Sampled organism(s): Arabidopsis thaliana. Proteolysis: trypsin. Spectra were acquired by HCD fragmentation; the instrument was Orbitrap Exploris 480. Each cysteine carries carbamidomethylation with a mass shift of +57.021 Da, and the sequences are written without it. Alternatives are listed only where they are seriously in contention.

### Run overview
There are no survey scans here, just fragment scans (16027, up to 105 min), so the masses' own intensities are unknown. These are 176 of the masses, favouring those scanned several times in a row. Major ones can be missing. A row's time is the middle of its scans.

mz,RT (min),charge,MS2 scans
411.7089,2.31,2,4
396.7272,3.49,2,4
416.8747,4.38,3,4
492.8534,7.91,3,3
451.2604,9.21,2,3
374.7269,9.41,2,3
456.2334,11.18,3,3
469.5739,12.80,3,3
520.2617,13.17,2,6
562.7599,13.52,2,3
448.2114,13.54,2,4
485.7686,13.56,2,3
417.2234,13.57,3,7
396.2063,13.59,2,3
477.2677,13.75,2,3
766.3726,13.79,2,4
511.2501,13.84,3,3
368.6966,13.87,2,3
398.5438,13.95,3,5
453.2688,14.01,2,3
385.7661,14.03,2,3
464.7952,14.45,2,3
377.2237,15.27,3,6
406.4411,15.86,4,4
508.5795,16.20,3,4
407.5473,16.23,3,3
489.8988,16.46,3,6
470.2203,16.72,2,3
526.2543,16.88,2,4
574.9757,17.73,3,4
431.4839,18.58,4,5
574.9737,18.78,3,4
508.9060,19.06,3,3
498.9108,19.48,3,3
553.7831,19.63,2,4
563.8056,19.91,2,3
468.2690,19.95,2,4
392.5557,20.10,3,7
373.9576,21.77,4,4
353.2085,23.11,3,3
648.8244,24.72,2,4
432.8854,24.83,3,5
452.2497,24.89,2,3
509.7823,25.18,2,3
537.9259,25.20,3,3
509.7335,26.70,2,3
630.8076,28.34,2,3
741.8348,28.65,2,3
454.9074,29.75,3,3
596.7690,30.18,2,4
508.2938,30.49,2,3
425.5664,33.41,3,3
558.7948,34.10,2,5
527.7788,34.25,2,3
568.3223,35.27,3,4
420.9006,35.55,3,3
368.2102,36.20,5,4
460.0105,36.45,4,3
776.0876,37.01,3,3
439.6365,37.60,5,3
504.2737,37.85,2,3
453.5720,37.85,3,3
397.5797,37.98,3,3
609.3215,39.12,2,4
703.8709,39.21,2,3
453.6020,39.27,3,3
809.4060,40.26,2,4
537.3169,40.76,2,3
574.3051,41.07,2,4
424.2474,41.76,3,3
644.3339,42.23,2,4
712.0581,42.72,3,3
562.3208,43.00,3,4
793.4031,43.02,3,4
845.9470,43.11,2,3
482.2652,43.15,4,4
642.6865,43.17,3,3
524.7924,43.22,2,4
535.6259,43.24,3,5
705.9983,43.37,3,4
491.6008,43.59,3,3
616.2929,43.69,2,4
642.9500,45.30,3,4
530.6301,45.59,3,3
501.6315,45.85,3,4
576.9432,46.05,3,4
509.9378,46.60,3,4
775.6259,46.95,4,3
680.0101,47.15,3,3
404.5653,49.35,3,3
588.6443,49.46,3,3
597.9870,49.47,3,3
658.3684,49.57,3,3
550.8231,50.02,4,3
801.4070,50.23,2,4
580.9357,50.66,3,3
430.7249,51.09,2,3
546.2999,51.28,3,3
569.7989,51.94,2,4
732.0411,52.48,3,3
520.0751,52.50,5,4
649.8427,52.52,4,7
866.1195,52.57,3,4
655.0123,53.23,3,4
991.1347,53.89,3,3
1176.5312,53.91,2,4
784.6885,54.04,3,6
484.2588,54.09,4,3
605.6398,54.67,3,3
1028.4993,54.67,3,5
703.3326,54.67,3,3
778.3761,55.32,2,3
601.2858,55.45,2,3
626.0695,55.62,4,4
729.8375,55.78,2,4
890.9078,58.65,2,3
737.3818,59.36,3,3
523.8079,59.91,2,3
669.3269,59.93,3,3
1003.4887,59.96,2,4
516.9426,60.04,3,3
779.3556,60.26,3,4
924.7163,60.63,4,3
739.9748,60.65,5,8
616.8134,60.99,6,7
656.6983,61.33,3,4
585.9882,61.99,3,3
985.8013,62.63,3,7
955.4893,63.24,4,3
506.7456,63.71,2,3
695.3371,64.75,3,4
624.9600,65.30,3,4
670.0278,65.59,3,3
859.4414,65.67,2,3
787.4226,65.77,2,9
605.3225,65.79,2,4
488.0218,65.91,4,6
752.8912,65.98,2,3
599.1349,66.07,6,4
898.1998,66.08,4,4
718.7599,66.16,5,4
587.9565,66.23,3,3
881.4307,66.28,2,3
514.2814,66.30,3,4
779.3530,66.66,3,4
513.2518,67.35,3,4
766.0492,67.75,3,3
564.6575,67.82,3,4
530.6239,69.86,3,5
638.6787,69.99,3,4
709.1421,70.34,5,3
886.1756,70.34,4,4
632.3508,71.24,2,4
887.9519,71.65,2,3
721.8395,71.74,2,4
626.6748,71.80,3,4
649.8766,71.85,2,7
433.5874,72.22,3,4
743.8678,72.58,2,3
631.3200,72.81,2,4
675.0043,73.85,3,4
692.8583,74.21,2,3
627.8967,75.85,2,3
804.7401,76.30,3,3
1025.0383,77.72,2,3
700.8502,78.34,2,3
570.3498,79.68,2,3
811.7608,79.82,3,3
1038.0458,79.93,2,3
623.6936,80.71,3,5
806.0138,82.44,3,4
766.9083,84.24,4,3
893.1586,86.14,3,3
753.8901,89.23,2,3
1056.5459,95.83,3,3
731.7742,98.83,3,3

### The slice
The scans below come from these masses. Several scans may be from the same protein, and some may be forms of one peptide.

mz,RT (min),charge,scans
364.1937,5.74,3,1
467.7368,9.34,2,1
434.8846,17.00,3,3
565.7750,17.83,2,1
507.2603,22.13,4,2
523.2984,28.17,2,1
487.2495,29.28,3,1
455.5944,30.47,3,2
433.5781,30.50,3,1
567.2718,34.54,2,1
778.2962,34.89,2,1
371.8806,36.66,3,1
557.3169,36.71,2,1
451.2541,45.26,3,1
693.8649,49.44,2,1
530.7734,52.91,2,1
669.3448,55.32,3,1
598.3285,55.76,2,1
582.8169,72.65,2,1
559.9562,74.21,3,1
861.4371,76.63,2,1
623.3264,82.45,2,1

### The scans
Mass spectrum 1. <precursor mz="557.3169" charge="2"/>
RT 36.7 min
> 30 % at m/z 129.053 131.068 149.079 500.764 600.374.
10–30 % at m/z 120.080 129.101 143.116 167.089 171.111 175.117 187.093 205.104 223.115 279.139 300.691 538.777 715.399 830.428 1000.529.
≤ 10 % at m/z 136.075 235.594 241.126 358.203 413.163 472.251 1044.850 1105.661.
Interpretation: LGLDDPSKLR, probability 99%
Identified fragments: 175.117 -> y1, 600.374 -> y5, 300.691 -> y5^2, 715.399 -> y6, 358.203 -> y6^2, 830.428 -> y7, 1000.529 -> y9, 500.764 -> y9^2, 171.111 -> b2, 143.116 -> a2

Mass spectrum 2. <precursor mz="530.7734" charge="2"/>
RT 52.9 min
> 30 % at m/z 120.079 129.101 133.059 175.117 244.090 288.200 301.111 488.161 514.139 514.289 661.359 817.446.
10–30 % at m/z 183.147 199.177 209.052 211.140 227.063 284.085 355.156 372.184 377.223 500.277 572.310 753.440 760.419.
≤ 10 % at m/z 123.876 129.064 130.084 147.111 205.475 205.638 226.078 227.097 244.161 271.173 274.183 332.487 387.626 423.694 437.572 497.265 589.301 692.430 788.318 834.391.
Interpretation: DQGVFPEIR, probability 99%
Identified fragments: 175.117 -> y1, 288.200 -> y2, 514.289 -> y4, 661.359 -> y5, 760.419 -> y6, 817.446 -> y7, 244.090 -> b2, 301.111 -> b3, 271.173 -> y2-NH3, 497.265 -> y4-NH3, 226.078 -> b2-H2O, 227.063 -> b2-NH3, 284.085 -> b3-NH3, 120.079 -> imm(F)

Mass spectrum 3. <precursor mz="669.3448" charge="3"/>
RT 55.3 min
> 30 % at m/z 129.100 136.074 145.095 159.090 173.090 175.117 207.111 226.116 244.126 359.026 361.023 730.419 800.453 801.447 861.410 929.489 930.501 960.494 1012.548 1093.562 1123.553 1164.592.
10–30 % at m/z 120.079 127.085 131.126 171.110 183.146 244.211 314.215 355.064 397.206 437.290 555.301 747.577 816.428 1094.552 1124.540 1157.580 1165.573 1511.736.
Interpretation: LGNPLDSSVYGGEEVVSKR, probability 85%
Identified fragments: 175.117 -> y1, 960.494 -> y9, 1123.553 -> y10, 1511.736 -> y14, 861.410 -> y16^2, 171.110 -> b2, 136.074 -> imm(Y)

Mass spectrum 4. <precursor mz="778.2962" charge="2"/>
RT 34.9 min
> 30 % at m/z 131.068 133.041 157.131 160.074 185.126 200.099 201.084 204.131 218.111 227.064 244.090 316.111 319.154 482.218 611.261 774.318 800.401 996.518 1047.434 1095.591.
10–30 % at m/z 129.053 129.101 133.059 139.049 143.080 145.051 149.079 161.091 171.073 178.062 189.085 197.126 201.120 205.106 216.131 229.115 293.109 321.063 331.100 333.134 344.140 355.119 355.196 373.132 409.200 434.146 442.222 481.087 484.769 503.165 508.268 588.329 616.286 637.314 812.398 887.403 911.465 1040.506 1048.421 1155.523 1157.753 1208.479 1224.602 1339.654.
Interpretation: STCCCLYEYN[Deamidated]GK, probability 90%
Identified fragments: 204.131 -> y2, 319.154 -> y3, 482.218 -> y4, 611.261 -> y5, 774.318 -> y6, 887.403 -> y7, 1047.434 -> y8, 189.085 -> b2, 129.101 -> y1-H2O, 171.073 -> b2-H2O, 331.100 -> b3-H2O, 161.091 -> a2, 133.041 -> imm(C(cam))

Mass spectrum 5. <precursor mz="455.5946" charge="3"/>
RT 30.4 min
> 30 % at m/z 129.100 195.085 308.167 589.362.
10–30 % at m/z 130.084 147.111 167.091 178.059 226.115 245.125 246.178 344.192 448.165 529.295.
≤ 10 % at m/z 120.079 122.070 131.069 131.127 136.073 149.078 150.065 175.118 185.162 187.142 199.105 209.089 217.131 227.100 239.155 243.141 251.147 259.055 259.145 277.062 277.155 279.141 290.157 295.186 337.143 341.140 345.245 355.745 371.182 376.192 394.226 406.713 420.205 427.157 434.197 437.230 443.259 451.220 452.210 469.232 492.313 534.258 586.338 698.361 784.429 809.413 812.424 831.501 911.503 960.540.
Interpretation: GHLPENKPFVVK, probability 99%
Identified fragments: 147.111 -> y1, 246.178 -> y2, 345.245 -> y3, 492.313 -> y4, 589.362 -> y5, 295.186 -> y5^2, 831.501 -> y7, 960.540 -> y8, 529.295 -> y9^2, 195.085 -> b2, 308.167 -> b3, 534.258 -> b5, 437.230 -> b8^2, 129.100 -> y1-H2O, 130.084 -> y1-NH3, 290.157 -> b3-H2O, 167.091 -> a2, 199.105 -> int. PE-CO, 209.089 -> int. PE-H2O, 217.131 -> int. PF-CO, 227.100 -> int. PE, 243.141 -> int. NK, 245.125 -> int. PF, 251.147 -> int. HL, 341.140 -> int. PEN, 344.192 -> int. PFV, 443.259 -> int. PFVV, 469.232 -> int. PENK, 120.079 -> imm(F)

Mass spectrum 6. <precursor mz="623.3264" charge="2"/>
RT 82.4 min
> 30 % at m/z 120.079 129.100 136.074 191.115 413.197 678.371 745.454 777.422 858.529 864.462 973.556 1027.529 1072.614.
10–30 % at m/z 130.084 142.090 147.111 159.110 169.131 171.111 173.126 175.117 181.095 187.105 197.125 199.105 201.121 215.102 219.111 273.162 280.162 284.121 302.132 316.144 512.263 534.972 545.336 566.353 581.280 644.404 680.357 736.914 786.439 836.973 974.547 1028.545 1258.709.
Interpretation: AFYSVGFWIR, probability 90%
Identified fragments: 175.117 -> y1, 678.371 -> y5, 864.462 -> y7, 1027.529 -> y8, 219.111 -> b2, 191.115 -> a2, 120.079 -> imm(F), 136.074 -> imm(Y)
Another precursor seems to contribute: VPTVDVSVVDLTVRLEK (3+), giving 147.111 -> y1, 197.125 -> b2, 545.336 -> y4, 644.404 -> y5, 745.454 -> y6, 858.529 -> y7, 973.556 -> y8

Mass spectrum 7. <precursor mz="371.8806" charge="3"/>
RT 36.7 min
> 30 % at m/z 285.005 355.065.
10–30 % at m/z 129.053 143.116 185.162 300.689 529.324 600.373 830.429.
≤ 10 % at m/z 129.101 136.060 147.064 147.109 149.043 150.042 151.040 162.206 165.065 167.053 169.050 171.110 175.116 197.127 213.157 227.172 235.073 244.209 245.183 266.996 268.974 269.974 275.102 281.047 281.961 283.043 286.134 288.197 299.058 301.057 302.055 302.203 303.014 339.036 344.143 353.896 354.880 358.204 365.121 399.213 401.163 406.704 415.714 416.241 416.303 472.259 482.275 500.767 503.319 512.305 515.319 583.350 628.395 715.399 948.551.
The same neutral mass as scan 1, at another charge and at about the same time. Shared peaks include that scan's b2, y1, y5, y5^2, y6, y6^2, y7 and y9^2.
Interpretation: LGLDDPSKLR, probability 99%
Identified fragments: 175.116 -> y1, 288.197 -> y2, 503.319 -> y4, 600.373 -> y5, 300.689 -> y5^2, 715.399 -> y6, 358.204 -> y6^2, 830.429 -> y7, 415.714 -> y7^2, 472.259 -> y8^2, 500.767 -> y9^2, 171.110 -> b2, 399.213 -> b4, 583.350 -> y5-NH3, 143.116 -> a2, 286.134 -> int. GLD, 401.163 -> int. GLDD

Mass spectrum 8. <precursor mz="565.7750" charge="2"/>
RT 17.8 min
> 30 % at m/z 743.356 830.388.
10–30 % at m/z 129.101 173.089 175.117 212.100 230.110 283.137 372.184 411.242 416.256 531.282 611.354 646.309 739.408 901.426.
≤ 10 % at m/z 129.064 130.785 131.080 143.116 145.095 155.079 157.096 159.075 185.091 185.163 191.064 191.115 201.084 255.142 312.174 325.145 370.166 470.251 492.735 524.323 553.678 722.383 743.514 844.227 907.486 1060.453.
Interpretation: GATASPDDQLR, probability 99%
Identified fragments: 175.117 -> y1, 416.256 -> y3, 531.282 -> y4, 646.309 -> y5, 743.356 -> y6, 372.184 -> y6^2, 830.388 -> y7, 901.426 -> y8, 129.064 -> b2, 230.110 -> b3, 492.735 -> y9-H2O^2, 212.100 -> b3-H2O, 283.137 -> b4-H2O, 370.166 -> b5-H2O, 131.080 -> int. AS-CO, 145.095 -> int. AT-CO, 155.079 -> int. AT-H2O, 157.096 -> int. SP-CO, 159.075 -> int. AS, 173.089 -> int. AT, 185.091 -> int. SP

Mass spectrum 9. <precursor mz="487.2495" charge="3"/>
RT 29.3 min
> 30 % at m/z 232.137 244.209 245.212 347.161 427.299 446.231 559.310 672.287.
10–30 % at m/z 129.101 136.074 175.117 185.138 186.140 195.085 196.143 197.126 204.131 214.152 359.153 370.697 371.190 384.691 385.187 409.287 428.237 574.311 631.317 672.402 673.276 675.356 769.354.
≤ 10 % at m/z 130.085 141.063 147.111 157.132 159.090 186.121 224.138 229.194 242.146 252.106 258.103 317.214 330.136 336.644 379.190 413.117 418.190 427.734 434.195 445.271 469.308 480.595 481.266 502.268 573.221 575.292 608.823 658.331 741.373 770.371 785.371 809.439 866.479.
Interpretation: VARDDDITEQIGK, probability 99%
Identified fragments: 147.111 -> y1, 204.131 -> y2, 317.214 -> y3, 445.271 -> y4, 574.311 -> y5, 675.356 -> y6, 672.287 -> b6, 336.644 -> b6^2, 785.371 -> b7, 129.101 -> y1-H2O, 130.085 -> y1-NH3, 186.121 -> y2-H2O, 658.331 -> y6-NH3

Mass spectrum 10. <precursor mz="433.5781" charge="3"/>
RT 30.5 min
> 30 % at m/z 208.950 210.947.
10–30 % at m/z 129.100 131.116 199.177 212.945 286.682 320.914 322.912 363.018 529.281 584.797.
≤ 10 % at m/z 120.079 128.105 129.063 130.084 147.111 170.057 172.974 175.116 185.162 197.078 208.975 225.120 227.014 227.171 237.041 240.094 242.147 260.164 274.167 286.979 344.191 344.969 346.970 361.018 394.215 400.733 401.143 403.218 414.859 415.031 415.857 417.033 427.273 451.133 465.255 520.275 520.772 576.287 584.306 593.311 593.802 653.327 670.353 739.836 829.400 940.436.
Interpretation: LQQELDQLRR, probability 99%
Identified fragments: 175.116 -> y1, 286.682 -> y4^2, 344.191 -> y5^2, 400.733 -> y6^2, 465.255 -> y7^2, 529.281 -> y8^2, 593.311 -> y9^2, 242.147 -> b2, 427.273 -> y3-NH3, 670.353 -> y5-NH3, 520.275 -> y8-H2O^2, 520.772 -> y8-NH3^2, 584.306 -> y9-H2O^2, 584.797 -> y9-NH3^2, 225.120 -> b2-NH3

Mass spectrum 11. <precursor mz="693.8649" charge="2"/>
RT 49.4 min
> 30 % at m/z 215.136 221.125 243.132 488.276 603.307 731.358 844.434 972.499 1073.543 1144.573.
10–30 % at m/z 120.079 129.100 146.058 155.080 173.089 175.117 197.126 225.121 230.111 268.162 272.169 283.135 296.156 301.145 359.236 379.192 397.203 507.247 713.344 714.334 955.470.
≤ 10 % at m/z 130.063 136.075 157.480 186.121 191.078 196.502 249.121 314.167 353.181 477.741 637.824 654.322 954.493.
Interpretation: ELATQIQDEALR, probability 99%
Identified fragments: 175.117 -> y1, 359.236 -> y3, 488.276 -> y4, 603.307 -> y5, 731.358 -> y6, 844.434 -> y7, 972.499 -> y8, 1073.543 -> y9, 1144.573 -> y10, 243.132 -> b2, 314.167 -> b3, 713.344 -> y6-H2O, 714.334 -> y6-NH3, 954.493 -> y8-H2O, 955.470 -> y8-NH3, 225.121 -> b2-H2O, 296.156 -> b3-H2O, 397.203 -> b4-H2O, 215.136 -> a2, 155.080 -> int. AT-H2O, 173.089 -> int. AT, 230.111 -> int. TQ, 283.135 -> int. ATQ-H2O, 301.145 -> int. ATQ

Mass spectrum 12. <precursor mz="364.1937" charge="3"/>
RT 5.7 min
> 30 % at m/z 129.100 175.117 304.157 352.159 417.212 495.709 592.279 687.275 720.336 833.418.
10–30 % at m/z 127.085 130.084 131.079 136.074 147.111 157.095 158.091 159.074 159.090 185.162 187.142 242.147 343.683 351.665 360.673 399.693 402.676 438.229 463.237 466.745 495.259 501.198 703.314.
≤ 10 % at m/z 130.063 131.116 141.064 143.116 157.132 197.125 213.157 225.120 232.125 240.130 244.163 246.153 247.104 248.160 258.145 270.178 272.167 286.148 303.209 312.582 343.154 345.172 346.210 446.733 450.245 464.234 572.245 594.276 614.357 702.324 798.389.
Interpretation: TGVIQECKR, probability 99%
Identified fragments: 175.117 -> y1, 303.209 -> y2, 463.237 -> y3, 232.125 -> y3^2, 592.279 -> y4, 720.336 -> y5, 360.673 -> y5^2, 833.418 -> y6, 417.212 -> y6^2, 466.745 -> y7^2, 495.259 -> y8^2, 159.074 -> b2, 258.145 -> b3, 158.091 -> y1-NH3, 702.324 -> y5-H2O, 703.314 -> y5-NH3, 351.665 -> y5-H2O^2, 352.159 -> y5-NH3^2, 141.064 -> b2-H2O, 240.130 -> b3-H2O, 131.079 -> a2, 129.100 -> int. GV-CO, 157.095 -> int. GV, 185.162 -> int. VI-CO, 213.157 -> int. VI, 242.147 -> int. IQ, 270.178 -> int. GVI

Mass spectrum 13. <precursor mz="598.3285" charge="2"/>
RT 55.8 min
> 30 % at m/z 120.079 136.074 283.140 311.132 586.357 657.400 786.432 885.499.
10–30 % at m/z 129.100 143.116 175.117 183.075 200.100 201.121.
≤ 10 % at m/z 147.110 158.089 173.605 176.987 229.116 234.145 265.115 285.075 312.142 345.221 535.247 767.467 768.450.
Interpretation: YFVEAGAIAVR, probability 99%
Identified fragments: 175.117 -> y1, 345.221 -> y3, 586.357 -> y6, 657.400 -> y7, 786.432 -> y8, 885.499 -> y9, 311.132 -> b2, 158.089 -> y1-NH3, 283.140 -> a2, 200.100 -> int. AGA, 201.121 -> int. VE-CO, 229.116 -> int. VE, 120.079 -> imm(F), 136.074 -> imm(Y)

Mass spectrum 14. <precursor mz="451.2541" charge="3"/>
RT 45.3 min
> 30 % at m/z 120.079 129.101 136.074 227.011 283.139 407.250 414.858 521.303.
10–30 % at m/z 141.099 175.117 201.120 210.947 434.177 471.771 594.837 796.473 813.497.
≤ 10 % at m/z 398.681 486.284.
Interpretation: YFVEAGAIAVRR, probability 90%
Identified fragments: 175.117 -> y1, 813.497 -> y8, 407.250 -> y8^2, 471.771 -> y9^2, 521.303 -> y10^2, 594.837 -> y11^2, 796.473 -> y8-NH3, 283.139 -> a2, 120.079 -> imm(F), 136.074 -> imm(Y)

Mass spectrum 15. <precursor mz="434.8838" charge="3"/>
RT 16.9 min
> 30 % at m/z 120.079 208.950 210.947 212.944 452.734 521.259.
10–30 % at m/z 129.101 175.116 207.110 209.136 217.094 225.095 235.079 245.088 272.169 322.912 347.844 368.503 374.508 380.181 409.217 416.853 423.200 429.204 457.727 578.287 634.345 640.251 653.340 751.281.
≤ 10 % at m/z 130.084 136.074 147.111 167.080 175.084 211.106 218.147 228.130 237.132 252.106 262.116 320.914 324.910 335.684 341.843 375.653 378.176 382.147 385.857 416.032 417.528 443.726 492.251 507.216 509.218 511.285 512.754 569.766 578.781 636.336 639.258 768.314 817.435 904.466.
Interpretation: FNHSFGNARPR, probability 90%
Identified fragments: 175.116 -> y1, 272.169 -> y2, 335.684 -> y6^2, 817.435 -> y7, 409.217 -> y7^2, 904.466 -> y8, 452.734 -> y8^2, 521.259 -> y9^2, 347.844 -> y9^3, 578.287 -> y10^2, 385.857 -> y10^3, 262.116 -> b2, 653.340 -> y6-NH3, 443.726 -> y8-H2O^2, 512.754 -> y9-NH3^2, 569.766 -> y10-NH3^2, 245.088 -> b2-NH3, 382.147 -> b3-NH3, 429.204 -> prec-NH3^3, 120.079 -> imm(F)

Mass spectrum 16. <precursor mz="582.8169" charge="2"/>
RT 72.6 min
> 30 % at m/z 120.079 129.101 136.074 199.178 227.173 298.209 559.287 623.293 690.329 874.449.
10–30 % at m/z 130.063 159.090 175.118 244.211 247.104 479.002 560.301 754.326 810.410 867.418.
Interpretation: LLALMGM[Oxidation]PFR, probability 98%
Identified fragments: 175.118 -> y1, 623.293 -> y5, 754.326 -> y6, 867.418 -> y7, 227.173 -> b2, 298.209 -> b3, 690.329 -> y6-CH4SO, 874.449 -> y8-CH4SO, 199.178 -> a2, 120.079 -> imm(F)

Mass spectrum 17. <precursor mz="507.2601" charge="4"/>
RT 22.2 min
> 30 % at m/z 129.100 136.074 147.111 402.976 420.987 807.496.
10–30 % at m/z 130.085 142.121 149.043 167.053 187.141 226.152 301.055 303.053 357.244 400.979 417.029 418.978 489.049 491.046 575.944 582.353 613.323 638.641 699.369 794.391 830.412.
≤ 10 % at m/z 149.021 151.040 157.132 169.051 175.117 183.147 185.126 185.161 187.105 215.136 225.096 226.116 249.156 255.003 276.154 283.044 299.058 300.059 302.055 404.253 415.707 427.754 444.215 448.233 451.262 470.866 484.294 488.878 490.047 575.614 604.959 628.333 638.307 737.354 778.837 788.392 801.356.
Interpretation: LTSHNCYSQQPKPQPIK, probability 99%
Identified fragments: 147.111 -> y1, 357.244 -> y3, 582.353 -> y5, 807.496 -> y7, 404.253 -> y7^2, 794.391 -> y13^2, 575.614 -> y14^3, 638.307 -> y16^3, 215.136 -> b2, 129.100 -> y1-H2O, 130.085 -> y1-NH3, 187.141 -> a2, 451.262 -> int. QPKP, 136.074 -> imm(Y), 575.944 -> y14^3 iso1, 638.641 -> y16^3 iso1

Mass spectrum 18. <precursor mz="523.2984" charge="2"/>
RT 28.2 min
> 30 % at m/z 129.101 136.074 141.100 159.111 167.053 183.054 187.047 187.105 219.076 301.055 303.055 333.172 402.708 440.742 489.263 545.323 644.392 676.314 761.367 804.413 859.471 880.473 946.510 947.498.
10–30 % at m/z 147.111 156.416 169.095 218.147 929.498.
Interpretation: VSSQVLVDAK, probability 99%
Identified fragments: 147.111 -> y1, 218.147 -> y2, 333.172 -> y3, 545.323 -> y5, 644.392 -> y6, 859.471 -> y8, 946.510 -> y9, 187.105 -> b2, 129.101 -> y1-H2O, 169.095 -> b2-H2O, 159.111 -> a2

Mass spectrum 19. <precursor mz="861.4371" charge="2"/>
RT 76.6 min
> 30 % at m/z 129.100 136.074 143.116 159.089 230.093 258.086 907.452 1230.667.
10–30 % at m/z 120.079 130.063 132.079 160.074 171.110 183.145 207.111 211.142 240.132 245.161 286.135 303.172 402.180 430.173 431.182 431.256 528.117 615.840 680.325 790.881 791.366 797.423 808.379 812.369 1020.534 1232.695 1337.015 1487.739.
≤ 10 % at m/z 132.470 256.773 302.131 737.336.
Interpretation: YAPCPLLVQYVDAGR, probability 99%
Identified fragments: 303.172 -> y3, 680.325 -> y6, 808.379 -> y7, 907.452 -> y8, 1020.534 -> y9, 1230.667 -> y11, 615.840 -> y11^2, 1487.739 -> y13, 791.366 -> y7-NH3, 207.111 -> a2, 286.135 -> int. VDA, 136.074 -> imm(Y)

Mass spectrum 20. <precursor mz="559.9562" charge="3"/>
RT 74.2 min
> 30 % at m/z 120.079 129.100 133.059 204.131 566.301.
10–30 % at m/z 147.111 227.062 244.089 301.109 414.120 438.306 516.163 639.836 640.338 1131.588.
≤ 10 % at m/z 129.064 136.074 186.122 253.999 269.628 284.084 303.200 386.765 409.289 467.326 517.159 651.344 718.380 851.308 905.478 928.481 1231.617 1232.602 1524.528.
Relative to scan 2, the neutral mass is about 617.31 Da heavier. The peaks in common include that scan's b2 and b3. Moved by the same mass: that scan's y4 to 1131.588 (y10 here).
Interpretation: DQGVFPEIRFDAVGK, probability 99%
Identified fragments: 147.111 -> y1, 204.131 -> y2, 303.200 -> y3, 1131.588 -> y10, 566.301 -> y10^2, 639.836 -> y11^2, 244.089 -> b2, 301.109 -> b3, 129.100 -> y1-H2O, 186.122 -> y2-H2O, 227.062 -> b2-NH3, 284.084 -> b3-NH3, 120.079 -> imm(F), 640.338 -> y11^2 iso1

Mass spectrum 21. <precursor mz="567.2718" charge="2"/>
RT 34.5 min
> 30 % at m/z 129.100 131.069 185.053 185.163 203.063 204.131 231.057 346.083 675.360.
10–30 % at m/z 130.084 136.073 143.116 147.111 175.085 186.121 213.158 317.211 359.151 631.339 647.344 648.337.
Relative to scan 9, the neutral mass is about 326.20 Da lighter. The peaks in common include that scan's y1, y2, y3 and y6. Moved by the same mass: scan 9's b6 to 346.083 (b3 here).
Interpretation: DDDITEQIGK, probability 95%
Identified fragments: 147.111 -> y1, 204.131 -> y2, 317.211 -> y3, 675.360 -> y6, 231.057 -> b2, 346.083 -> b3, 129.100 -> y1-H2O, 130.084 -> y1-NH3, 186.121 -> y2-H2O, 203.063 -> a2, 359.151 -> int. TEQ

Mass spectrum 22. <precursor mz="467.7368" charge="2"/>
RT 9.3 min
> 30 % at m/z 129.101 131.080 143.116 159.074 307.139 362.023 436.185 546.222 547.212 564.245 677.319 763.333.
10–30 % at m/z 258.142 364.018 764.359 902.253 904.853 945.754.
Against scan 12, this peptide measures about 156.10 Da lighter. The peaks in common include that scan's b2 and b3. Moved by the same mass: that scan's y3 to 307.139 (y2 here), y4 to 436.185 (y3 here), y6 to 677.319 (y5 here).
Interpretation: TGVIQECK, probability 99%
Identified fragments: 307.139 -> y2, 436.185 -> y3, 677.319 -> y5, 159.074 -> b2, 258.142 -> b3, 129.101 -> y1-H2O, 546.222 -> y4-H2O, 547.212 -> y4-NH3, 131.080 -> a2

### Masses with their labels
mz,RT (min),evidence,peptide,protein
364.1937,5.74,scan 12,TGVIQECKR,GHS1
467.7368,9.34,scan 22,TGVIQECK,GHS1
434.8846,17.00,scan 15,FNHSFGNARPR,RPS31
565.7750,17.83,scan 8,GATASPDDQLR,PAP4
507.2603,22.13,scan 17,LTSHNCYSQQPKPQPIK,UBP13 (or a close relative)
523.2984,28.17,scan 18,VSSQVLVDAK,PHYC
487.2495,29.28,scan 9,VARDDDITEQIGK,UBP13
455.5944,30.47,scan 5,GHLPENKPFVVK,RPL27AB (or a close relative)
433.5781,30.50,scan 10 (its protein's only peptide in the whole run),LQQELDQLRR,PVA12 (rests on one peptide)
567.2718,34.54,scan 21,DDDITEQIGK,UBP13
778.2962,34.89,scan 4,STCCCLYEYN[Deamidated]GK,RD21C
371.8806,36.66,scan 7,LGLDDPSKLR,UBP13 (or a close relative)
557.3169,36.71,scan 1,LGLDDPSKLR,UBP13 (or a close relative)
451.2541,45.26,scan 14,YFVEAGAIAVRR,CCT1
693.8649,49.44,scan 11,ELATQIQDEALR,RH40
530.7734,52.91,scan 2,DQGVFPEIR,RPL5
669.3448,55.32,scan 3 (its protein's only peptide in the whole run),LGNPLDSSVYGGEEVVSKR,hypothetical protein (A0A7G2E5D7) (rests on one peptide)
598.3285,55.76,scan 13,YFVEAGAIAVR,CCT1
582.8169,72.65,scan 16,LLALMGM[Oxidation]PFR,RPL5
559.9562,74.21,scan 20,DQGVFPEIRFDAVGK,RPL5
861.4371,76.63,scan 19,YAPCPLLVQYVDAGR,3-hydroxyacyl-CoA dehydrogenase family protein (Q9LDF5)
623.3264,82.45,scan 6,AFYSVGFWIR,GAMMACA3 (or a close relative)

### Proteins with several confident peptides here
- Scans 1, 7, 9, 17 and 21: 4 peptides of Ubiquitin C-terminal hydrolase 13 (UBP13, Q84WU2). These scans cover residues 570-582 and 837-863 of its 1115 residues. 2 of the peptides could also come from a close relative.
- Scans 2, 16 and 20: 3 peptides of Large ribosomal subunit protein uL5c (RPL5, O04603). These scans cover residues 189-203 and 224-233 of its 262 residues.
- Scans 12 and 22: 2 peptides of Ribosomal protein S21 family protein (GHS1, A0A1I9LRJ3). These scans cover residues 111-119 of its 218 residues.
- Scans 13 and 14: 2 peptides of T-complex protein 1 subunit alpha (CCT1, P28769). These scans cover residues 302-313 of its 545 residues.